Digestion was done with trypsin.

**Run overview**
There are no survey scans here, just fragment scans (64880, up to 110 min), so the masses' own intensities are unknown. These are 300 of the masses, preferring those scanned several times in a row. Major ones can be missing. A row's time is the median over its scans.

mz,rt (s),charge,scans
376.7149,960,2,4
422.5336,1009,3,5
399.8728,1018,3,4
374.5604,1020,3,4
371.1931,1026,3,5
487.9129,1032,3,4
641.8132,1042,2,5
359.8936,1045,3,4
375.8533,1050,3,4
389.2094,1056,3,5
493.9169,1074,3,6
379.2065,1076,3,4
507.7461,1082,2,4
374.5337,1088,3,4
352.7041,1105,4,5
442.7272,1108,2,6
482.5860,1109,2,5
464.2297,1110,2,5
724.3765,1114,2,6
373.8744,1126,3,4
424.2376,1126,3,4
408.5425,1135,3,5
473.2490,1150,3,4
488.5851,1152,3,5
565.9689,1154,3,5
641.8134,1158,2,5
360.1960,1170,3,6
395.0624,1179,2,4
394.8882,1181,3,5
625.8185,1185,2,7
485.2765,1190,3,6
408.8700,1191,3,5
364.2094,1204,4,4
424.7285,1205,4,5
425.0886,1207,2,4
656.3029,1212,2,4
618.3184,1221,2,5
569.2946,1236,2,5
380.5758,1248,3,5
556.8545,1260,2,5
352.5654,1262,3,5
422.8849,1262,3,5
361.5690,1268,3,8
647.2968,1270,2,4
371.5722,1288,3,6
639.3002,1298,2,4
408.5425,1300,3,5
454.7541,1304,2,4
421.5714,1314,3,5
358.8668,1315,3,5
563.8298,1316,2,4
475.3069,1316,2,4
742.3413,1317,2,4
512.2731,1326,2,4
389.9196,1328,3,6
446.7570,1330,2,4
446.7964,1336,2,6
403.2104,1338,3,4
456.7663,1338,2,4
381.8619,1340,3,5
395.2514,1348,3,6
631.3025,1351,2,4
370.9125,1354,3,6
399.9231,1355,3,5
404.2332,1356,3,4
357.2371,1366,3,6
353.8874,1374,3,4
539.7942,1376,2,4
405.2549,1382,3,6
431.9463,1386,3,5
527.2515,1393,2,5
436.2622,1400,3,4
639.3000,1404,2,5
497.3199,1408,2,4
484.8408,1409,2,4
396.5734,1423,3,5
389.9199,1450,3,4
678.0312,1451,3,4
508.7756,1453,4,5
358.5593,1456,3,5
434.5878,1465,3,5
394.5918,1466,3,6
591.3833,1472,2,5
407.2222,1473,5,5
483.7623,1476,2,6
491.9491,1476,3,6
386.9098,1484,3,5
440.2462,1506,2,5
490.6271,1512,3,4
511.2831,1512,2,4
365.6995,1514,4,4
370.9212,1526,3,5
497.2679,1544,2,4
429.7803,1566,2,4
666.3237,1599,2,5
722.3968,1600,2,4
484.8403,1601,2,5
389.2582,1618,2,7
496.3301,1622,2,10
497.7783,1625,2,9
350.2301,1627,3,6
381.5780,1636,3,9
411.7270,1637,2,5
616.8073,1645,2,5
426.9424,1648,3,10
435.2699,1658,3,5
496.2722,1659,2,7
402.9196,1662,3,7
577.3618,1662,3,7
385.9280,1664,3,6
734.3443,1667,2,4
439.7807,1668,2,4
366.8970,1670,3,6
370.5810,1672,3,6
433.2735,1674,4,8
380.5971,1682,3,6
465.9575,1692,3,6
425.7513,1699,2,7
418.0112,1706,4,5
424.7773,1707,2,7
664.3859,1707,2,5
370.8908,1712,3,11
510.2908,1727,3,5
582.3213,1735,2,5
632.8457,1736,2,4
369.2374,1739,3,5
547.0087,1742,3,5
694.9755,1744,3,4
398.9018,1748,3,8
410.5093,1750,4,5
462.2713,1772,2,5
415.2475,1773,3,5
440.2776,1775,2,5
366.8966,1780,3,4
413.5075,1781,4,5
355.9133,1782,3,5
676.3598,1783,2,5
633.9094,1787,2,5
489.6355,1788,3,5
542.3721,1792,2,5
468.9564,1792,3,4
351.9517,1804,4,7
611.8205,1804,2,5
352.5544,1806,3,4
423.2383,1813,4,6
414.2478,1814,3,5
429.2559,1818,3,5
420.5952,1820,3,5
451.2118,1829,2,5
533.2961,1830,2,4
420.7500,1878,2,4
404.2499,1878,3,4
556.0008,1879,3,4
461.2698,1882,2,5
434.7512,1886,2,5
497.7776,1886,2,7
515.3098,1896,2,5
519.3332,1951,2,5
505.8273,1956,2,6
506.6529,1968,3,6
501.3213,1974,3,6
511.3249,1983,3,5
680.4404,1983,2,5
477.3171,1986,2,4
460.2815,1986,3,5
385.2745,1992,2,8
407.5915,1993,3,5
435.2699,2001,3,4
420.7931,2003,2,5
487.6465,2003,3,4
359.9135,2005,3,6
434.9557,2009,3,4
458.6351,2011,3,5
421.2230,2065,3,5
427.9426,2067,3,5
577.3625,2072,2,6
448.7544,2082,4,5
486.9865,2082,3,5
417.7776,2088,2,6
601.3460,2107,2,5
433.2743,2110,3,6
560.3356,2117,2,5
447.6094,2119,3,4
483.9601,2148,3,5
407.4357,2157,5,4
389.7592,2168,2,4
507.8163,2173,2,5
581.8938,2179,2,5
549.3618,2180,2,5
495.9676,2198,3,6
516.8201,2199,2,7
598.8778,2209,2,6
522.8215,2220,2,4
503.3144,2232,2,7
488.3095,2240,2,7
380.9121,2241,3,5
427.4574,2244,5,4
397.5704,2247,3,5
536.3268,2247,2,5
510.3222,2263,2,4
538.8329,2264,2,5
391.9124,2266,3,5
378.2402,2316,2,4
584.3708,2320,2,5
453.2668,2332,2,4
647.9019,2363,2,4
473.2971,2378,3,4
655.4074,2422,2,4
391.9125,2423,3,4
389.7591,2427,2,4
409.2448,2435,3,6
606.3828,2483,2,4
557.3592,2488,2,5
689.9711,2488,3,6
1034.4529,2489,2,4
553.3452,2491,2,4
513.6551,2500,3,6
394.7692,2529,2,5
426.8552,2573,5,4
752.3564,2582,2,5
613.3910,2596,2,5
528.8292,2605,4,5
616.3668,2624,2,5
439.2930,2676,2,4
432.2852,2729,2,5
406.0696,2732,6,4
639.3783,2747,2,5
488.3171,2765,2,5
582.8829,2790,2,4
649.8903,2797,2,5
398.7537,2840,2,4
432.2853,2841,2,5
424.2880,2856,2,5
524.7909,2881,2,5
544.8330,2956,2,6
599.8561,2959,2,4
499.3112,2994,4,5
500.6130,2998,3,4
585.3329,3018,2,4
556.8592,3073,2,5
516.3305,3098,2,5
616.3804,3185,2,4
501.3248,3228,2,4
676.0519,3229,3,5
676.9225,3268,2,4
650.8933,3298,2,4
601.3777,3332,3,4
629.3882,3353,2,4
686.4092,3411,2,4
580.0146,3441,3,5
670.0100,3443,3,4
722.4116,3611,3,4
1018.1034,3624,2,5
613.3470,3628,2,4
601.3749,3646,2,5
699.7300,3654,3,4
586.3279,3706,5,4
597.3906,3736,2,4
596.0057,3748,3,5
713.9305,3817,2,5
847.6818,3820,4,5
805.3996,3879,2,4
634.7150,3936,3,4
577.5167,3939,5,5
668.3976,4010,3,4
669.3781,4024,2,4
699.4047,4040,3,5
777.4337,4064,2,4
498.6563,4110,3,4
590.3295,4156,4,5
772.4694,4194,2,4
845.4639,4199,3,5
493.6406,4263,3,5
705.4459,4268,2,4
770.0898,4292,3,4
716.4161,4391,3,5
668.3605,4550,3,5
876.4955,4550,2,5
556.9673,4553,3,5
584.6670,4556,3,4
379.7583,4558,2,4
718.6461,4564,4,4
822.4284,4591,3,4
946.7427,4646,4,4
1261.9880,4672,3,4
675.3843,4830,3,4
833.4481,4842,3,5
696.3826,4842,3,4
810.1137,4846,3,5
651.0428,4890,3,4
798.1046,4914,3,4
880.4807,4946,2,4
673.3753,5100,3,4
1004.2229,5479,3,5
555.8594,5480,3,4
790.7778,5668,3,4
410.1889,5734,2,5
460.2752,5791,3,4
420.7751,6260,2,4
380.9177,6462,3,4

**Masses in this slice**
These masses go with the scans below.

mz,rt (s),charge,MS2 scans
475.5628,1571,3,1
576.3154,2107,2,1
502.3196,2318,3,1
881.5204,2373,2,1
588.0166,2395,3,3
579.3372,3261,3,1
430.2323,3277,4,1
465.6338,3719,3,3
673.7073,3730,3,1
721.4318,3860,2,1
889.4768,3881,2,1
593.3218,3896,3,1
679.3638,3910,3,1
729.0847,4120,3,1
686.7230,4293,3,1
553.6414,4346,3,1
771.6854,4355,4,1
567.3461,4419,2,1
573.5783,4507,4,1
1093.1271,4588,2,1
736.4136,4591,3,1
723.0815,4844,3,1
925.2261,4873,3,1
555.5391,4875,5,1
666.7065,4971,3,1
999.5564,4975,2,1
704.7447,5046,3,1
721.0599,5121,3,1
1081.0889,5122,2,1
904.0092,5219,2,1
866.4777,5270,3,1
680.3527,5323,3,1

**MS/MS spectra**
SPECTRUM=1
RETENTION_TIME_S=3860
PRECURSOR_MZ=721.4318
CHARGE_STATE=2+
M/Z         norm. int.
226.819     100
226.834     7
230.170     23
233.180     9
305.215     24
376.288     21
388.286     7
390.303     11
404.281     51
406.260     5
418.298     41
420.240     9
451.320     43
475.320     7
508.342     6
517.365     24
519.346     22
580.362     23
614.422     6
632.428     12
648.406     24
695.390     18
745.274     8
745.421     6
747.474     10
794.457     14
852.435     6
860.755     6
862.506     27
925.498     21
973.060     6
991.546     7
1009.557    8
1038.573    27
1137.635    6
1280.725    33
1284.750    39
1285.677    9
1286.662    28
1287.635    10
Call: (tmtpro)-VIMVDEK(tmtpro) (99%)
Fragment annotation: b(1) at 404.281 | y(1) at 451.320 | b(5) at 862.506 | y(6) at 1038.573 | intact tag at 305.215 | b(3) at 648.406 | b(2) at 517.365 | y(2) at 580.362 | y(5) at 925.498 | a(1) at 376.288 | y(3) at 695.390 | y(4) at 794.457 | b(4) at 747.474 | b(6) at 991.546

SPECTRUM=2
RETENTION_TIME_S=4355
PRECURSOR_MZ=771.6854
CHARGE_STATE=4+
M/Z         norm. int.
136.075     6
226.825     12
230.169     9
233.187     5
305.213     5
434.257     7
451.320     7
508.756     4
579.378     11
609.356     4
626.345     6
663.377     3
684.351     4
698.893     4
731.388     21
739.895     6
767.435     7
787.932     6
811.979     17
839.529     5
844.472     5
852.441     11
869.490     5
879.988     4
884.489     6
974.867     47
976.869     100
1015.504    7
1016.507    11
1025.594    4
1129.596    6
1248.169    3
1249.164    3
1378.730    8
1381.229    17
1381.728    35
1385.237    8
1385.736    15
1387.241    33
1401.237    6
Call: (tmtpro)-ESYTK(tmtpro)EDLLASGRGELFGAK(tmtpro) (99%)
Fragment annotation: b(7)^2+ at 731.388 | y(13)^2+ at 811.979 | y(3) at 579.378 | y(1) at 451.320 | b(1) at 434.257 | immonium Y at 136.075 | b(8)^2+ at 787.932 | y(14)^2+ at 869.490 | y(5) at 839.529 | b(9)^2+ at 844.472 | intact tag at 305.213 | b(10)^2+ at 879.988 | y(11)^2+ at 698.893 | y(7) at 1025.594 | b(3) at 684.351 | b(5)^2+ at 609.356 | y(10)^2+ at 663.377

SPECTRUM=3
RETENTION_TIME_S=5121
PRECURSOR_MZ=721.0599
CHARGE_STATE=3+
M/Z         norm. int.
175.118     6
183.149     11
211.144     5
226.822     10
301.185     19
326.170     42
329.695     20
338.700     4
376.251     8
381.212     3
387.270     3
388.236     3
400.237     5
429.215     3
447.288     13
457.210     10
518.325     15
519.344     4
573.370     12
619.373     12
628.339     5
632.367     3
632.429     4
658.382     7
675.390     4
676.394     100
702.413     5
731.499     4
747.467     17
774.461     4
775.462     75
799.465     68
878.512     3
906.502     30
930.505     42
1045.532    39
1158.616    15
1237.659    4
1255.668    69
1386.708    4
Call: (tmtpro)-AAATGVMPLDMPESVLVR (99%)
Fragment annotation: b(5) at 676.394 | b(6) at 775.462 | y(11) at 1255.668 | y(7) at 799.465 | int. PLD at 326.170 | y(8) at 930.505 | y(9) at 1045.532 | b(7) at 906.502 | a(6) at 747.467 | b(3) at 518.325 | y(10) at 1158.616 | b(2) at 447.288 | y(5) at 573.370 | b(4) at 619.373 | int. PL-28 at 183.149 | int. MPLD at 457.210 | b(1) at 376.251 | b(5)-18 at 658.382 | y(1) at 175.118 | int. PL at 211.144 | y(6) at 702.413 | y(11)^2+ at 628.339 | y(7)^2+ at 400.237 | y(12) at 1386.708 | y(11)-18 at 1237.659 | y(3) at 387.270 | a(7) at 878.512

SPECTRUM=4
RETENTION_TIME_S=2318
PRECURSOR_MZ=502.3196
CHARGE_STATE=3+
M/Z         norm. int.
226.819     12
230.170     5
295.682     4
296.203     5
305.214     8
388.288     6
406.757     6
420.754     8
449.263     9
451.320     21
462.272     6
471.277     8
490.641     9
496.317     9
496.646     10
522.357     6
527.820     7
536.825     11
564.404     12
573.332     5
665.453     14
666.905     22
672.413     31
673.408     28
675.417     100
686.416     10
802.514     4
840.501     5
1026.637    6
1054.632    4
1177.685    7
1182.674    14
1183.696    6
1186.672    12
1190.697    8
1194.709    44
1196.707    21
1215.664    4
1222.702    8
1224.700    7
Call: (tmtpro)-RELHTIK(tmtpro) (99%)
Fragment annotation: y(1) at 451.320 | y(3) at 665.453 | y(2) at 564.404 | b(3)-17 at 686.416 | parent-17^3+ at 496.646 | parent-18^3+ at 496.317 | b(4)^2+ at 420.754 | b(5)^2+ at 471.277 | intact tag at 305.214 | b(6)^2+ at 527.820 | a(6) at 1026.637 | b(5)-18^2+ at 462.272 | b(2)-17 at 573.332 | b(4) at 840.501 | y(4) at 802.514 | b(6) at 1054.632 | b(2)^2+ at 295.682

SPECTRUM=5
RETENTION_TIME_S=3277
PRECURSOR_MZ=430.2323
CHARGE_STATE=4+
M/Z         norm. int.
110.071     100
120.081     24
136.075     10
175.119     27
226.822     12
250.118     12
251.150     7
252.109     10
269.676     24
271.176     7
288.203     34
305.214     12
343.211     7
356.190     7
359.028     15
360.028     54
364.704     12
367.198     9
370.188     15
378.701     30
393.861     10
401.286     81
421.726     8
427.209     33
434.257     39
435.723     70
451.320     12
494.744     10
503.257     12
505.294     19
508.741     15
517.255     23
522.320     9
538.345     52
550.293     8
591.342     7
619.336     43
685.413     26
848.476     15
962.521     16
Call: (tmtpro)-EANHNYFHLLR (99%)
Fragment annotation: immonium H at 110.071 | y(3) at 401.286 | b(5)^2+ at 435.723 | y(4) at 538.345 | b(3) at 619.336 | b(1) at 434.257 | y(2) at 288.203 | b(5)-17^2+ at 427.209 | b(4)^2+ at 378.701 | y(1) at 175.119 | y(5) at 685.413 | immonium F at 120.081 | y(4)^2+ at 269.676 | b(6)^2+ at 517.255 | b(2) at 505.294 | y(7) at 962.521 | b(4)-17^2+ at 370.188 | y(6) at 848.476 | b(6)-17^2+ at 508.741 | intact tag at 305.214 | int. NH at 252.109 | immonium Y at 136.075 | y(8)^3+ at 367.198 | y(8)^2+ at 550.293 | y(2)-17 at 271.176 | int. HL at 251.150 | y(5)^2+ at 343.211 | a(3) at 591.342

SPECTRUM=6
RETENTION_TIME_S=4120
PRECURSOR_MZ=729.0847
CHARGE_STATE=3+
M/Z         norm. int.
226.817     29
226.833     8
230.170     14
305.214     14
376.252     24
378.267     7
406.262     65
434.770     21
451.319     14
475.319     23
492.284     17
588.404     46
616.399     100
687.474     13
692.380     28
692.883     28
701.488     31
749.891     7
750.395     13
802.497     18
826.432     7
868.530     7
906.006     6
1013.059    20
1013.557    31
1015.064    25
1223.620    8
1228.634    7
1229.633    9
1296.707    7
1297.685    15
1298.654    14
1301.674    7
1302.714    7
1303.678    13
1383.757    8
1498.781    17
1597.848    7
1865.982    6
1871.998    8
Call: (tmtpro)-AVLVDSVVDDK(tmtpro)FNR (99%)
Fragment annotation: b(3) at 588.404 | y(9)^2+ 13C at 692.883 | y(9)^2+ at 692.380 | b(1) at 376.252 | b(2) at 475.319 | y(4)^2+ at 434.770 | b(5) at 802.497 | y(5)^2+ at 492.284 | y(10) at 1498.781 | intact tag at 305.214 | b(4) at 687.474 | y(9) at 1383.757 | y(11) at 1597.848 | y(4) at 868.530 | y(8) at 1296.707 | y(10)^2+ at 749.891

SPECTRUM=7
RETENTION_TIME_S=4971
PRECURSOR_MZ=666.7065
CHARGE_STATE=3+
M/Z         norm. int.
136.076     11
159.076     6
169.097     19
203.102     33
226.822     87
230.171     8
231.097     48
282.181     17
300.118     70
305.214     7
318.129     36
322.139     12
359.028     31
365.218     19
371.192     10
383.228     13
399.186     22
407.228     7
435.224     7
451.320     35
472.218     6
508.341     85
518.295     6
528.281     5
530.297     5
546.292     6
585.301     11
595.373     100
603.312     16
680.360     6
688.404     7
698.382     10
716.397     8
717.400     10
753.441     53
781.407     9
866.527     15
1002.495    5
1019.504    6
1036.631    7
Call: TESVPAITYGLLSASGK(tmtpro) (99%)
Fragment annotation: y(3) at 595.373 | y(2) at 508.341 | b(3)-18 at 300.118 | y(5) at 753.441 | b(2) at 231.097 | b(3) at 318.129 | y(1) at 451.320 | a(2) at 203.102 | b(4)-18 at 399.186 | int. PA at 169.097 | int. PAI at 282.181 | int. PAITYG at 603.312 | y(6) at 866.527 | int. PAIT at 383.228 | int. TYG at 322.139 | immonium Y at 136.076 | b(8)-18 at 781.407 | int. ITYG at 435.224 | intact tag at 305.214 | y(8) at 1036.631 | int. SA at 159.076 | b(7)-18 at 680.360 | int. PAITY at 546.292 | b(10) at 1019.504

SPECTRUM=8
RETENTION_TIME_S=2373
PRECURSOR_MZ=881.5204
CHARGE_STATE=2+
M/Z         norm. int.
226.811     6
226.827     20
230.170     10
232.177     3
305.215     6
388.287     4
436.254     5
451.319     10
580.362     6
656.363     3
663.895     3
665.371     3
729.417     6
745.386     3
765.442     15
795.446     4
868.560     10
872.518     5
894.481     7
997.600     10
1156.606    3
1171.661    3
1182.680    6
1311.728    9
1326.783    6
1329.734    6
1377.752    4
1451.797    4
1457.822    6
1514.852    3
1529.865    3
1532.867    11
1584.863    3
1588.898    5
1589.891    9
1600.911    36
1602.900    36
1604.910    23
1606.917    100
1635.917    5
Call: (tmtpro)-MK(tmtpro)EGQEK(tmtpro) (99%)
Fragment annotation: y(4) at 765.442 | b(3) at 997.600 | b(2) at 868.560 | y(1) at 451.319 | b(6) at 1311.728 | y(5) at 894.481 | b(5) at 1182.680 | intact tag at 305.215 | y(2) at 580.362 | y(6) at 1326.783 | parent-18^2+ at 872.518 | b(1) at 436.254 | b(6)^2+ at 656.363 | y(6)^2+ at 663.895

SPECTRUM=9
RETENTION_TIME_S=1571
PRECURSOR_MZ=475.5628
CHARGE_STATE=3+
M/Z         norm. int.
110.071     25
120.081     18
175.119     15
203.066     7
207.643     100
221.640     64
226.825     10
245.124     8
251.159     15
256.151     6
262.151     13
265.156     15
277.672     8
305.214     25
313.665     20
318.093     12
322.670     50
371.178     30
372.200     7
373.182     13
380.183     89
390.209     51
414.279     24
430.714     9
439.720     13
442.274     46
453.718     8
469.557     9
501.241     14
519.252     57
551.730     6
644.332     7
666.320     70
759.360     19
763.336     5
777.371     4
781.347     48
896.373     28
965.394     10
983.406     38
Call: (tmtpro)-HSDDFEQSR (99%)
Fragment annotation: b(4)^2+ at 380.183 | y(5) at 666.320 | b(1)^2+ at 221.640 | y(4) at 519.252 | y(3) at 390.209 | b(3)^2+ at 322.670 | y(6) at 781.347 | b(1) at 442.274 | y(8) at 983.406 | b(4)-18^2+ at 371.178 | y(7) at 896.373 | intact tag at 305.214 | immonium H at 110.071 | a(1) at 414.279 | b(3)-18^2+ at 313.665 | b(4) at 759.360 | immonium F at 120.081 | y(1) at 175.119 | b(2)^2+ at 265.156 | y(4)-18 at 501.241 | y(2) at 262.151 | y(3)-17 at 373.182 | int. SDD at 318.093 | y(8)-18 at 965.394 | parent-18^3+ at 469.557 | b(5)^2+ at 453.718 | y(2)-17 at 245.124 | int. SD at 203.066 | b(3) at 644.332 | y(3)-18 at 372.200 | b(2)-18^2+ at 256.151 | y(6)-18 at 763.336

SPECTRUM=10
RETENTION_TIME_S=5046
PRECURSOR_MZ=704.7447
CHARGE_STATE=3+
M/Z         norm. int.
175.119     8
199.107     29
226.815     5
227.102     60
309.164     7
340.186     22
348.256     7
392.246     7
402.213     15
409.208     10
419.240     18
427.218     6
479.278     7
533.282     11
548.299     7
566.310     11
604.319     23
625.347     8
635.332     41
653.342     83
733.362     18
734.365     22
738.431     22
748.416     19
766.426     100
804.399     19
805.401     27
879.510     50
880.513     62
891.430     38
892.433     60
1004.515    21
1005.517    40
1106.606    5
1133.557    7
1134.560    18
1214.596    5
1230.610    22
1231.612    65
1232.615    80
Call: no confident match
A peptide near this m/z would explain some peaks: (tmtpro)-SSSSLLPELSAEANPFR [z=3] - y(1) at 175.119 | y(3) at 419.240 | b(2) at 479.278 | y(4) at 533.282 | b(3) at 566.310 | y(5) at 604.319 | b(4) at 653.342 | y(6) at 733.362 | b(5) at 766.426 | y(7) at 804.399 | b(6) at 879.510 | y(8) at 891.430 | y(9) at 1004.515 | y(10) at 1133.557 | y(11) at 1230.610

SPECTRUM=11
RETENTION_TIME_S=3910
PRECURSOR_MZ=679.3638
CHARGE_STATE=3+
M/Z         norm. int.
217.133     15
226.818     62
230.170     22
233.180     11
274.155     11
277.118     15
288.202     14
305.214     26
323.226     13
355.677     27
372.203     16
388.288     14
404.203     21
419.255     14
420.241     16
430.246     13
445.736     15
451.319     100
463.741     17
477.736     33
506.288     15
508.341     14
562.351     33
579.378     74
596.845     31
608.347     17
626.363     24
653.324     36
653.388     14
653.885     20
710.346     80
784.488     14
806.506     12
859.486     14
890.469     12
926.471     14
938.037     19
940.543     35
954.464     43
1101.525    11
Call: (tmtpro)-NSM(ox)GPFFEQVQK(tmtpro) (99%)
Fragment annotation: y(1) at 451.319 | b(4) at 710.346 | y(2) at 579.378 | b(6) at 954.464 | b(3) at 653.324 | y(2)-17 at 562.351 | intact tag at 305.214 | int. FE at 277.118 | b(2) at 506.288 | b(1) at 419.255 | a(6) at 926.471 | b(6)-64 at 890.469 | y(4) at 806.506 | b(7) at 1101.525

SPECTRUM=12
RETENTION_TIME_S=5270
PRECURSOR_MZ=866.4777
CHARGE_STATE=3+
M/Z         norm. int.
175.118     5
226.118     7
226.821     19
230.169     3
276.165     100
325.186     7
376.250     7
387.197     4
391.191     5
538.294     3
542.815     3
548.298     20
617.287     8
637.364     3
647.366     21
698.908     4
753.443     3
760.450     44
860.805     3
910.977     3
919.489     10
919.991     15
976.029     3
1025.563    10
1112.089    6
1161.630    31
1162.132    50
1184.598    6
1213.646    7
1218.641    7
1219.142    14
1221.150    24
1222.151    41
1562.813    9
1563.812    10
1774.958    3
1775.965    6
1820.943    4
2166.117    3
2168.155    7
Call: (tmtpro)-AGDVIPQVVNVVLSERPEDTR (90%)
Fragment annotation: y(2) at 276.165 | b(19)^2+ 13C at 1162.132 | b(5) at 760.450 | b(19)^2+ at 1161.630 | b(4) at 647.366 | b(3) at 548.298 | y(16)^2+ 13C at 919.991 | y(18)^2+ at 1025.563 | y(16)^2+ at 919.489 | y(5) at 617.287 | int. PQV at 325.186 | b(1) at 376.250 | int. PQ at 226.118 | y(1) at 175.118 | y(3) at 391.191 | y(16)-17 at 1820.943 | y(6)^2+ at 387.197 | parent-17^3+ at 860.805 | int. PQVVN at 538.294 | int. PQVVNV at 637.364 | y(16)-17^2+ at 910.977 | y(17)^2+ at 976.029

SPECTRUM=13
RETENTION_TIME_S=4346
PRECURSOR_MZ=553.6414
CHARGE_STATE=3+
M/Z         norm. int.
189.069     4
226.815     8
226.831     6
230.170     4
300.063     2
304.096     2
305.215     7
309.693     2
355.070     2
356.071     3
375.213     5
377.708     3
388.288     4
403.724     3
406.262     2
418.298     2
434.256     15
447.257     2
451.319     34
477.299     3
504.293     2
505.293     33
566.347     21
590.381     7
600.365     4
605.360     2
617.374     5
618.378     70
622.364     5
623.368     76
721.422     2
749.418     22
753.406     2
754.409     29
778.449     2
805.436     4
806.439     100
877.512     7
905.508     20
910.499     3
Call: (tmtpro)-EALMGVMGDK(tmtpro) (99%)
Fragment annotation: b(5) at 806.439 | y(3) at 623.368 | b(3) at 618.378 | y(1) at 451.319 | b(2) at 505.293 | y(4) at 754.409 | b(4) at 749.418 | y(2) at 566.347 | b(6) at 905.508 | b(1) at 434.256 | a(6) at 877.512 | a(3) at 590.381 | intact tag at 305.215 | b(3)-18 at 600.365 | int. MG at 189.069 | y(6) at 910.499 | y(4)^2+ at 377.708 | a(2) at 477.299 | a(4) at 721.422 | y(3)-18 at 605.360 | int. MGD at 304.096 | a(5) at 778.449 | a(1) at 406.262

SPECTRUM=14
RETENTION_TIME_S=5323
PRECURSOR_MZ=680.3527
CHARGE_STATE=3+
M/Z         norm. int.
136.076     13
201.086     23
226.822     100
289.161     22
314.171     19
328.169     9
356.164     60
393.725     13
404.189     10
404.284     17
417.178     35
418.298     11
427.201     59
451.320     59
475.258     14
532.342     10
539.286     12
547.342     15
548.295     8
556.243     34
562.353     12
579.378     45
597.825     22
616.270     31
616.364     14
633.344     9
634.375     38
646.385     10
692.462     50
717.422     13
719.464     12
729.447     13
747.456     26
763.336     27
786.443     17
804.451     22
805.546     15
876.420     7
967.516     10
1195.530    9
Call: (tmtpro)-LESIPGFDIFPDDNR (99%)
Fragment annotation: b(3) at 634.375 | int. PGFD at 417.178 | y(5) at 616.270 | y(6) at 763.336 | b(4) at 747.456 | y(2) at 289.161 | b(2) at 547.342 | b(3)-18 at 616.364 | b(4)-18 at 729.447 | a(4) at 719.464 | b(1) at 418.298 | y(3) at 404.189 | y(10) at 1195.530 | y(7) at 876.420

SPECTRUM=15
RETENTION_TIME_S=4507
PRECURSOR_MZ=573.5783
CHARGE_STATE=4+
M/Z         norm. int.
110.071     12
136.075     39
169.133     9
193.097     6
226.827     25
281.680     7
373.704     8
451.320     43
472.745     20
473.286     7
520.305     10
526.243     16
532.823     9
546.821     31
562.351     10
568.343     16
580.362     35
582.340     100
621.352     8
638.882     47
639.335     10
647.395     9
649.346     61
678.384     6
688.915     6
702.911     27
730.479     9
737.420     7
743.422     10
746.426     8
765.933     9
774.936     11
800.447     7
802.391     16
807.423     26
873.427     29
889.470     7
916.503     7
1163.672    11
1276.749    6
Call: (tmtpro)-IREEIFALQSGYEK(tmtpro) (99%)
Fragment annotation: b(7)^2+ at 582.340 | b(8)^2+ at 638.882 | y(1) at 451.320 | immonium Y at 136.075 | y(2) at 580.362 | b(6)^2+ at 546.821 | b(9)^2+ at 702.911 | b(7) at 1163.672 | b(11)^2+ at 774.936 | y(2)-18 at 562.351 | y(3) at 743.422 | b(11)-18^2+ at 765.933 | b(10)^2+ at 746.426 | b(5)^2+ at 473.286 | y(2)-18^2+ at 281.680 | b(10)-18^2+ at 737.420 | y(4) at 800.447 | b(8) at 1276.749
Likely interfering peptide: (tmtpro)-ASGEPVAYIMGYR [z=3] - b(3) at 520.305 | y(4) at 526.243 | b(4) at 649.346 | y(6) at 802.391 | y(7) at 873.427 | b(7) at 916.503

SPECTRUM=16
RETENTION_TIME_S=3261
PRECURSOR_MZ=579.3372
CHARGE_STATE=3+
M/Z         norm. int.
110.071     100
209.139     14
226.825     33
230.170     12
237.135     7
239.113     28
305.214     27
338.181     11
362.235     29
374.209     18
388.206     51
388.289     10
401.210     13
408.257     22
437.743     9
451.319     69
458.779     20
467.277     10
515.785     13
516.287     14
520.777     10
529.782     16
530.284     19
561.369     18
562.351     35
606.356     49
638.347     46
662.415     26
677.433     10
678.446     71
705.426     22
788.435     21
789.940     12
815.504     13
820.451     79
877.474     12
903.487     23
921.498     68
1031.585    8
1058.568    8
Call: (tmtpro)-GPFVDTHVQK(tmtpro) (99%)
Fragment annotation: immonium H at 110.071 | b(5) at 820.451 | y(3) at 678.446 | y(1) at 451.319 | b(6) at 921.498 | b(3) at 606.356 | y(2)-17 at 562.351 | b(1) at 362.235 | int. TH at 239.113 | intact tag at 305.214 | b(6)-18 at 903.487 | b(4) at 705.426 | y(4)^2+ at 408.257 | y(5)^2+ at 458.779 | b(7)^2+ 13C at 530.284 | y(2)-18 at 561.369 | b(7)^2+ at 529.782 | int. HV-28 at 209.139 | y(4) at 815.504 | int. THV at 338.181 | b(7)-18^2+ at 520.777 | a(4) at 677.433 | y(6) at 1031.585 | int. HV at 237.135

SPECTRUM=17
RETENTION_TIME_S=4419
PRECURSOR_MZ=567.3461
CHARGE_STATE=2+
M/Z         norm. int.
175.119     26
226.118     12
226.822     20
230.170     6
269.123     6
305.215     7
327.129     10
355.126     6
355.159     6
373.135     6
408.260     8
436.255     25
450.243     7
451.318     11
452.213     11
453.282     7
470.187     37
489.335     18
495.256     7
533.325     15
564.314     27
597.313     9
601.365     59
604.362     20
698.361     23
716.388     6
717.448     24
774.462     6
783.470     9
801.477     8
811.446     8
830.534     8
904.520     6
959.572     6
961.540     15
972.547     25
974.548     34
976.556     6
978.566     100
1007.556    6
Call: (tmtpro)-LDALLER (99%)
Fragment annotation: y(5) at 601.365 | y(1) at 175.119 | b(4) at 717.448 | b(3) at 604.362 | b(2) at 533.325 | b(5) at 830.534 | intact tag at 305.215 | y(6) at 716.388 | b(6) at 959.572

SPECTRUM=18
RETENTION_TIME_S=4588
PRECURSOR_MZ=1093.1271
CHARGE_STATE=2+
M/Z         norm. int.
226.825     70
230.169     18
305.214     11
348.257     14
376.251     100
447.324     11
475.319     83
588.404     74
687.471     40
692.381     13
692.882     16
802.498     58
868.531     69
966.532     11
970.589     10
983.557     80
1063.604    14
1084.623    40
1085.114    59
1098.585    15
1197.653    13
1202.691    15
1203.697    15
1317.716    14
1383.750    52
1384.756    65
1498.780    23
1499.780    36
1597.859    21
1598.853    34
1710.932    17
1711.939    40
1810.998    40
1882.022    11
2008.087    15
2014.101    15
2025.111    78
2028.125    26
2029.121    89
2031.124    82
The same neutral mass as scan 6, at another charge, but 8 min later. Recurring here: scan 6's b(3), b(4), b(5), y(4), y(9), y(9)^2+, y(10) and y(11).
Call: (tmtpro)-AVLVDSVVDDK(tmtpro)FNR (99%)
Fragment annotation: b(1) at 376.251 | b(2) at 475.319 | y(5) at 983.557 | b(3) at 588.404 | y(4) at 868.531 | y(9) 13C at 1384.756 | b(5) at 802.498 | y(9) at 1383.750 | b(4) at 687.471 | y(10) 13C at 1499.780 | y(11) 13C at 1598.853 | y(10) at 1498.780 | y(11) at 1597.859 | y(12) at 1710.932 | y(9)^2+ 13C at 692.882 | y(6) at 1098.585 | b(9) 13C at 1203.697 | b(9) at 1202.691 | b(10) at 1317.716 | a(1) at 348.257 | y(9)^2+ at 692.381 | y(7) at 1197.653 | intact tag at 305.214 | a(2) at 447.324 | y(5)-17 at 966.532 | b(7)-18 at 970.589

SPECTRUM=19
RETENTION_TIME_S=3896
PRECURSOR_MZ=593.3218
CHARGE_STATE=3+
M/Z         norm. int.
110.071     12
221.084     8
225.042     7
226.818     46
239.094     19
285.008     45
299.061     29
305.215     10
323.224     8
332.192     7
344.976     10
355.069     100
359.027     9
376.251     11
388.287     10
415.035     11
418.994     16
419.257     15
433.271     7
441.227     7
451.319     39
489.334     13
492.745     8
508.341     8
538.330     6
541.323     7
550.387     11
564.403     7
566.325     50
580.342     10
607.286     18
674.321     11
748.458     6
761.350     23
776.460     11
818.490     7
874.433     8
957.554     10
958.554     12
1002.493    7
Call: (tmtpro)-NFPIQLSGGEQQR (99%)
Fragment annotation: b(2) at 566.325 | y(7) at 761.350 | b(1) at 419.257 | y(6) at 674.321 | b(4) at 776.460 | intact tag at 305.215 | y(8) at 874.433 | y(9)-18^2+ at 492.745 | y(9) at 1002.493 | a(2) at 538.330

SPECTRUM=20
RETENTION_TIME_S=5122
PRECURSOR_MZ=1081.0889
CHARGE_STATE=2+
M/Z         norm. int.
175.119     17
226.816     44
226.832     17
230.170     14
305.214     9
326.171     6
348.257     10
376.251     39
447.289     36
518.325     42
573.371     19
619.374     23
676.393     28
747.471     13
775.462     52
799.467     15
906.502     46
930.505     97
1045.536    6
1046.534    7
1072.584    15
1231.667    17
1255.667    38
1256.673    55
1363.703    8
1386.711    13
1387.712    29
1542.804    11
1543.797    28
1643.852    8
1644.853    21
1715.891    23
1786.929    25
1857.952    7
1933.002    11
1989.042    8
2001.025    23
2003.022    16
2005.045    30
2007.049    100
The same neutral mass as scan 3, at another charge and at about the same time. Recurring here: that scan's b(7), y(1), y(5), y(7), y(8), y(9), y(11) and y(12).
Call: (tmtpro)-AAATGVMPLDMPESVLVR (99%)
Fragment annotation: y(8) at 930.505 | y(11) 13C at 1256.673 | b(6) at 775.462 | b(7) at 906.502 | b(3) at 518.325 | b(1) at 376.251 | y(11) at 1255.667 | b(2) at 447.289 | b(5) at 676.393 | b(4) at 619.374 | y(5) at 573.371 | b(10) at 1231.667 | y(1) at 175.119 | y(7) at 799.467 | y(12) at 1386.711 | a(6) at 747.471 | y(14) at 1542.804 | a(1) at 348.257 | intact tag at 305.214 | y(15) at 1643.852 | y(9) 13C at 1046.534 | y(9) at 1045.536 | int. PLD at 326.171

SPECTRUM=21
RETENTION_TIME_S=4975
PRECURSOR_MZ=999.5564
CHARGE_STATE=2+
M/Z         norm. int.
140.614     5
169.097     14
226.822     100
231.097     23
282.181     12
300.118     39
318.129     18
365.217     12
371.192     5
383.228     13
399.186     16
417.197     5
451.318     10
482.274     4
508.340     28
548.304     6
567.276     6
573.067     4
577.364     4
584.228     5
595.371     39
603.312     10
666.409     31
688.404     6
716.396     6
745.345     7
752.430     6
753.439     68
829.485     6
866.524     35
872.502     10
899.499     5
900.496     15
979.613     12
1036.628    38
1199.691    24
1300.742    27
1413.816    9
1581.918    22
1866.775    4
The same neutral mass as scan 7, at another charge and at about the same time. Recurring here: that scan's b(2), b(3), y(1), y(2), y(3), y(5), y(6) and y(8).
Call: TESVPAITYGLLSASGK(tmtpro) (99%)
Fragment annotation: y(5) at 753.439 | b(3)-18 at 300.118 | y(3) at 595.371 | y(8) at 1036.628 | y(6) at 866.524 | y(4) at 666.409 | y(2) at 508.340 | y(10) at 1300.742 | y(9) at 1199.691 | b(2) at 231.097 | y(13) at 1581.918 | b(3) at 318.129 | b(4)-18 at 399.186 | int. PA at 169.097 | int. PAIT at 383.228 | y(7) at 979.613 | int. PAI at 282.181 | int. PAITYG at 603.312 | y(1) at 451.318 | y(11) at 1413.816 | b(6)-18 at 567.276 | b(4) at 417.197 | y(3)-18 at 577.364

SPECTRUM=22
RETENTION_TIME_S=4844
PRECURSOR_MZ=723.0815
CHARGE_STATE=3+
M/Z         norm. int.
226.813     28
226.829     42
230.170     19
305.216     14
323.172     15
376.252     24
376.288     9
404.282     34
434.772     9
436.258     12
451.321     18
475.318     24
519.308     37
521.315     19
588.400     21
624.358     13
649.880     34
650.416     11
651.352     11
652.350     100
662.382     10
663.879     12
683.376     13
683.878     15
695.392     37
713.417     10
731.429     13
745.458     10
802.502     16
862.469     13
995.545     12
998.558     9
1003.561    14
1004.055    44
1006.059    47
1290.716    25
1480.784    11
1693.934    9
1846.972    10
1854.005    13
Call: (tmtpro)-AVLVDS(-h2o)VVDDK(tmtpro)FNR (20%); or (tmtpro)-AVLVDSVVDD(-h2o)K(tmtpro)FNR (10%); or (tmtpro)-AVLVDSVVD(-h2o)DK(tmtpro)FNR (10%); or something else (60%)
Fragment annotation (first sequence): b(1) at 376.252 | b(2) at 475.318 | b(3) at 588.400 | b(5) at 802.502 | y(9)^2+ 13C at 683.878 | intact tag at 305.216 | y(9)^2+ at 683.376 | y(10) at 1480.784 | y(4)^2+ at 434.772

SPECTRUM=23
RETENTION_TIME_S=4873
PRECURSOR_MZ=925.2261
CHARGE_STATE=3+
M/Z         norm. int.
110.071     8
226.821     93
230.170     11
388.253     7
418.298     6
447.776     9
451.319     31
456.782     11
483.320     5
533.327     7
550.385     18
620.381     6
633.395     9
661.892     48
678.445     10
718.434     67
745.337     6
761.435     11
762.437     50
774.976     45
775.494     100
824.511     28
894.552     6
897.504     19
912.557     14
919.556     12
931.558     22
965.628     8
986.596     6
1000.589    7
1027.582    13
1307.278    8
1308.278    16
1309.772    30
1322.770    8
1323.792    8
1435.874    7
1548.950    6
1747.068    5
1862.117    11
Call: (tmtpro)-K(tmtpro)LDELDLIVVDHPQVK(tmtpro) (99%)
Fragment annotation: y(4) at 775.494 | b(7)^2+ at 718.434 | b(6)^2+ at 661.892 | b(8)^2+ at 774.976 | y(1) at 451.319 | b(9)^2+ at 824.511 | b(11)^2+ at 931.558 | y(2) at 550.385 | y(5) at 912.557 | y(6) at 1027.582 | parent-17^3+ at 919.556 | b(11) at 1862.117 | y(5)^2+ at 456.782 | y(3) at 678.445 | b(6) at 1322.770 | b(3) at 965.628 | immonium H at 110.071 | y(4)^2+ at 388.253 | b(7) at 1435.874 | b(8) at 1548.950 | b(10) at 1747.068 | b(3)^2+ at 483.320

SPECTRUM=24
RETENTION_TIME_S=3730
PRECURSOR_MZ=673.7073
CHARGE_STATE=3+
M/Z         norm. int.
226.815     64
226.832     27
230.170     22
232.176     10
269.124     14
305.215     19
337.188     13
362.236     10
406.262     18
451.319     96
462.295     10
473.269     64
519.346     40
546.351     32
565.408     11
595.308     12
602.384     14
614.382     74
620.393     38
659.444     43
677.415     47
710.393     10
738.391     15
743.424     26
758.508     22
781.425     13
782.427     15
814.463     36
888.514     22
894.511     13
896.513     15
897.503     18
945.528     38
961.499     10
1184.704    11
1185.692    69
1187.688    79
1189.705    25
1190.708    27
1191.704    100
Call: (tmtpro)-TITGPNGLM(ox)AEYK(tmtpro) (99%)
Fragment annotation: y(1) at 451.319 | y(2) at 614.382 | b(4) at 677.415 | b(2) at 519.346 | b(3) at 620.393 | b(7) at 945.528 | y(4) at 814.463 | y(3) at 743.424 | b(6) at 888.514 | intact tag at 305.215 | b(1) at 406.262 | y(5)-64 at 897.503 | int. GPN at 269.124 | b(3)-18 at 602.384 | y(5) at 961.499

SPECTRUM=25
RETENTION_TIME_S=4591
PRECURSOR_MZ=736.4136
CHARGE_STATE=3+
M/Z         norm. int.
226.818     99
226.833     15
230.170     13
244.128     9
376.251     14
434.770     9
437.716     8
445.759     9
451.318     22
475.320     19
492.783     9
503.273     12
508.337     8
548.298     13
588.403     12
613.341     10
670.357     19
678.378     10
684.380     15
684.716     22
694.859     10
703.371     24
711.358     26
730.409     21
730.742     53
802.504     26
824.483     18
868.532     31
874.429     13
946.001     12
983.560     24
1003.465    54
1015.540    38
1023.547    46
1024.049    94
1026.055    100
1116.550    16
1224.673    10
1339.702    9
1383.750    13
Call: (tmtpro)-AVLVDSVVDDK(tmtpro)FNR and a sodium ion in place of a proton (+21.982 Da), position not fixed by the fragments (40%); or something else (60%)
Fragment annotation: parent-17^3+ at 730.742 | y(4) at 868.532 | y(5) at 983.560 | parent-18^3+ at 730.409 | b(2) at 475.320 | b(5) at 824.483 | b(1) at 376.251 | y(9) at 1383.750 | b(3) at 588.403 | b(9) at 1224.673 | b(10) at 1339.702 | y(4)^2+ at 434.770

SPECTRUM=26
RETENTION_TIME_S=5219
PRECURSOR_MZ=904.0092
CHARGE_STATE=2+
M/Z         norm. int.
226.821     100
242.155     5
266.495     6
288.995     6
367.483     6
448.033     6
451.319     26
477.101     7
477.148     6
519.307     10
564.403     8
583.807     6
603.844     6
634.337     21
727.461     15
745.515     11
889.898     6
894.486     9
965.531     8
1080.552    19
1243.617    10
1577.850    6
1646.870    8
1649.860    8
Call: (tmtpro)-VDDLFADYIK(tmtpro) (99%)
Fragment annotation: y(1) at 451.319 | b(3) at 634.337 | b(7) at 1080.552 | y(3) at 727.461 | b(8) at 1243.617 | b(2) at 519.307 | b(5) at 894.486 | b(6) at 965.531 | y(2) at 564.403

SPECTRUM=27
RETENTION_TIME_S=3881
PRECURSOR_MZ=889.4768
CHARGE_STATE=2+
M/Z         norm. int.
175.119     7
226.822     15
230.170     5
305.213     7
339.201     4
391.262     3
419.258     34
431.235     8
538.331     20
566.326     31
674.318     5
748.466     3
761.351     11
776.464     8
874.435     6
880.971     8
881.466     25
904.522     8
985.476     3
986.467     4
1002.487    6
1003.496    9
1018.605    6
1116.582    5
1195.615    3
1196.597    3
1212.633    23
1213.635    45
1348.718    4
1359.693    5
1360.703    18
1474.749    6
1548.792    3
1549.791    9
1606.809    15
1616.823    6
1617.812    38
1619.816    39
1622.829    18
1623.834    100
The same neutral mass as scan 19, in a different charge state and at about the same time. Recurring here: that scan's b(1), b(2), b(4), y(6), y(7), y(8) and y(9).
Call: (tmtpro)-NFPIQLSGGEQQR (99%)
Fragment annotation: b(1) at 419.258 | b(2) at 566.326 | y(11) at 1212.633 | a(2) at 538.331 | y(7) at 761.351 | b(4) at 776.464 | b(5) at 904.522 | y(3) at 431.235 | parent-17^2+ at 880.971 | intact tag at 305.213 | y(1) at 175.119 | y(8) at 874.435 | y(9) at 1002.487 | y(12) at 1359.693 | y(6) at 674.318 | int. PIQ at 339.201 | y(9)-17 at 985.476 | a(1) at 391.262 | y(11)-17 at 1195.615 | a(4) at 748.466

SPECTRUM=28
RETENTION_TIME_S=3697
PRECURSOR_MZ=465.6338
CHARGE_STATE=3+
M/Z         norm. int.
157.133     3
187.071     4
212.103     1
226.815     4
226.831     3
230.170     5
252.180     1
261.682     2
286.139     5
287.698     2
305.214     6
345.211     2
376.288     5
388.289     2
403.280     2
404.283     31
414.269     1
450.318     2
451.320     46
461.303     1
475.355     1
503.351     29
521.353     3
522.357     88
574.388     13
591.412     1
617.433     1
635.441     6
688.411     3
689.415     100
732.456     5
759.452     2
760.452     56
Call: (tmtpro)-VVADAIAK(tmtpro) (99%)
Fragment annotation: b(4) at 689.415 | y(2) at 522.357 | b(5) at 760.452 | y(1) at 451.320 | b(1) at 404.283 | b(2) at 503.351 | b(3) at 574.388 | y(3) at 635.441 | intact tag at 305.214 | a(1) at 376.288 | a(5) at 732.456 | int. VAD at 286.139 | int. AD at 187.071 | y(2)^2+ at 261.682 | y(3)-18 at 617.433 | a(2) at 475.355

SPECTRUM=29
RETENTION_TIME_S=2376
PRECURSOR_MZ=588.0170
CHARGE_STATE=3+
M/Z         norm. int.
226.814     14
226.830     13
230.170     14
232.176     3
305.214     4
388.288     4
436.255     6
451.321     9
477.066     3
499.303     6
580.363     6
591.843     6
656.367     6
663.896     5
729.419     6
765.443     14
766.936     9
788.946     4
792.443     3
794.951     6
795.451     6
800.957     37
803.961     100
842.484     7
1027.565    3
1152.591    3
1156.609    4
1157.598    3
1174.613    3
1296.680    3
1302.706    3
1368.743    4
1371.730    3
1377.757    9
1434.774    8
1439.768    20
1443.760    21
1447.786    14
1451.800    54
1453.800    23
Same neutral mass as scan 8, in a different charge state and at about the same time. Recurring here: scan 8's b(1), b(6)^2+, y(1), y(2), y(4) and y(6)^2+.
Call: (tmtpro)-MK(tmtpro)EGQEK(tmtpro) (90%)
Fragment annotation: y(4) at 765.443 | y(1) at 451.321 | b(3)^2+ at 499.303 | b(6)^2+ at 656.367 | b(1) at 436.255 | b(5)^2+ at 591.843 | y(2) at 580.363 | y(6)^2+ at 663.896 | intact tag at 305.214

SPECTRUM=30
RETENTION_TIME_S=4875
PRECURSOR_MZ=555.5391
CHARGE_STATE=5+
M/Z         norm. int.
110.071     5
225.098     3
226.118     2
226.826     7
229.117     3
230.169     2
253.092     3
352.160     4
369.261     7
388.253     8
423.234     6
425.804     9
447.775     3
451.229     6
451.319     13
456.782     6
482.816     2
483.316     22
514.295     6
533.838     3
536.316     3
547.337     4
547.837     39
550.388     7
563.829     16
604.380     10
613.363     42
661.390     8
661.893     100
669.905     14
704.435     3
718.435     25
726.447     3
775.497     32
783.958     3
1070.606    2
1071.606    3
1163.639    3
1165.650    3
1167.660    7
The same neutral mass as scan 23, at another charge and at about the same time. Shared peaks include that scan's b(3)^2+, b(6)^2+, b(7)^2+, y(1), y(2), y(4), y(4)^2+ and y(5)^2+.
Call: (tmtpro)-K(tmtpro)LDELDLIVVDHPQVK(tmtpro) (99%)
Fragment annotation: b(6)^2+ at 661.893 | y(8)^2+ at 613.363 | b(4)^2+ at 547.837 | y(4) at 775.497 | b(7)^2+ at 718.435 | b(3)^2+ at 483.316 | y(7)^2+ at 563.829 | y(9)^2+ at 669.905 | y(1) at 451.319 | b(5)^2+ at 604.380 | b(2)^2+ at 425.804 | y(4)^2+ at 388.253 | y(9)-17^2+ at 661.390 | y(2) at 550.388 | b(1)^2+ at 369.261 | int. VVDH at 451.229 | y(5)^2+ at 456.782 | y(6)^2+ at 514.295 | immonium H at 110.071 | int. VDH at 352.160 | int. DH-28 at 225.098 | int. LD at 229.117 | int. DH at 253.092 | y(10)^2+ at 726.447 | y(11)^2+ at 783.958 | int. PQ at 226.118

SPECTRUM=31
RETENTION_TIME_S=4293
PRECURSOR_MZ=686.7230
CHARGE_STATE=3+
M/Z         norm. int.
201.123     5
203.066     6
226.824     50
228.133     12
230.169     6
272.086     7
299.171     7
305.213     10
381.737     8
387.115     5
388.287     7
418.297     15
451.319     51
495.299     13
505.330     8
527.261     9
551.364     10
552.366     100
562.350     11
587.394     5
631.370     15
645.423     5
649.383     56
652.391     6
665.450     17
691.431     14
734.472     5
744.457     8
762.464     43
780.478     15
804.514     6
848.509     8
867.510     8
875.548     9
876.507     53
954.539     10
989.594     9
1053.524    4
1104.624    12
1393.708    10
Call: (tmtpro)-LSGSLNLDSSDITK(tmtpro) (99%)
Fragment annotation: y(2) at 552.366 | b(4) at 649.383 | b(6) at 876.507 | y(1) at 451.319 | b(5) at 762.464 | y(3) at 665.450 | b(1) at 418.297 | b(4)-18 at 631.370 | y(4) at 780.478 | int. LN at 228.133 | b(8) at 1104.624 | b(3) at 562.350 | intact tag at 305.213 | y(6) at 954.539 | b(11) at 1393.708 | b(7) at 989.594 | y(5) at 867.510 | y(4)-18^2+ at 381.737 | b(2) at 505.330 | b(5)-18 at 744.457 | a(6) at 848.509 | int. DS at 203.066 | int. SL at 201.123 | a(5) at 734.472

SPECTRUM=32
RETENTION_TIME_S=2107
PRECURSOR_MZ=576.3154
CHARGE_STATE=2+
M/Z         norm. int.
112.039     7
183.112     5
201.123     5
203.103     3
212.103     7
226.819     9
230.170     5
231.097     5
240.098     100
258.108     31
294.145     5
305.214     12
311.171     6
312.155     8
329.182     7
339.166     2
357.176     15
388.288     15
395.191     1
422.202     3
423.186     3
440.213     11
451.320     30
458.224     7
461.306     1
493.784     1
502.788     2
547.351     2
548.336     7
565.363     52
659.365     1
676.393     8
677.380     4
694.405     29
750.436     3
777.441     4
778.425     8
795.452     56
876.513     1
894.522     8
Call: (ac)-SQVTENK(tmtpro) (99%)
Fragment annotation: b(2)-18 at 240.098 | y(4) at 795.452 | y(2) at 565.363 | b(2) at 258.108 | y(1) at 451.320 | y(3) at 694.405 | b(3) at 357.176 | intact tag at 305.214 | b(4)-18 at 440.213 | y(3)-18 at 676.393 | y(5) at 894.522 | y(4)-17 at 778.425 | y(2)-17 at 548.336 | b(4) at 458.224 | a(3) at 329.182 | int. VT at 201.123 | int. TE at 231.097 | int. VT-18 at 183.112 | y(3)-17 at 677.380 | y(4)-18 at 777.441 | int. TE-28 at 203.103 | y(6)-18^2+ at 502.788 | b(3)-18 at 339.166 | y(2)-18 at 547.351 | y(5)-18 at 876.513

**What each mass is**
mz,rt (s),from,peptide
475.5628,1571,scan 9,(tmtpro)-HSDDFEQSR
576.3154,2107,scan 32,(ac)-SQVTENK(tmtpro)
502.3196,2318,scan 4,(tmtpro)-RELHTIK(tmtpro)
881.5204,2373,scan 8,(tmtpro)-MK(tmtpro)EGQEK(tmtpro)
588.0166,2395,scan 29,(tmtpro)-MK(tmtpro)EGQEK(tmtpro)
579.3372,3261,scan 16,(tmtpro)-GPFVDTHVQK(tmtpro)
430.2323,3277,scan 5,(tmtpro)-EANHNYFHLLR
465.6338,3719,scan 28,(tmtpro)-VVADAIAK(tmtpro)
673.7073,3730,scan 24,(tmtpro)-TITGPNGLM(ox)AEYK(tmtpro)
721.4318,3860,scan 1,(tmtpro)-VIMVDEK(tmtpro)
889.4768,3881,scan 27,(tmtpro)-NFPIQLSGGEQQR
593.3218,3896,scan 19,(tmtpro)-NFPIQLSGGEQQR
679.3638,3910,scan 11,(tmtpro)-NSM(ox)GPFFEQVQK(tmtpro)
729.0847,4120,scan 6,(tmtpro)-AVLVDSVVDDK(tmtpro)FNR
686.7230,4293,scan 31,(tmtpro)-LSGSLNLDSSDITK(tmtpro)
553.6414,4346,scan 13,(tmtpro)-EALMGVMGDK(tmtpro)
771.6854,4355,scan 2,(tmtpro)-ESYTK(tmtpro)EDLLASGRGELFGAK(tmtpro)
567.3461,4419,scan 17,(tmtpro)-LDALLER
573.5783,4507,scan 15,(tmtpro)-IREEIFALQSGYEK(tmtpro)
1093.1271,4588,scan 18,(tmtpro)-AVLVDSVVDDK(tmtpro)FNR
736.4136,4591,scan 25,(tmtpro)-AVLVDSVVDDK(tmtpro)FNR + a sodium ion in place of a proton (+21.982 Da) (site open) (only a guess)
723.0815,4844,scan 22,(tmtpro)-AVLVDS(-h2o)VVDDK(tmtpro)FNR (only a guess)
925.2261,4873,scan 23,(tmtpro)-K(tmtpro)LDELDLIVVDHPQVK(tmtpro)
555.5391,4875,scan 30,(tmtpro)-K(tmtpro)LDELDLIVVDHPQVK(tmtpro)
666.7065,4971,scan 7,TESVPAITYGLLSASGK(tmtpro)
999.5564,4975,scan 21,TESVPAITYGLLSASGK(tmtpro)
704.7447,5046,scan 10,no label
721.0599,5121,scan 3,(tmtpro)-AAATGVMPLDMPESVLVR
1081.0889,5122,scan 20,(tmtpro)-AAATGVMPLDMPESVLVR
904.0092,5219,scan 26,(tmtpro)-VDDLFADYIK(tmtpro)
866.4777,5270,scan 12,(tmtpro)-AGDVIPQVVNVVLSERPEDTR
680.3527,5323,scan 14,(tmtpro)-LESIPGFDIFPDDNR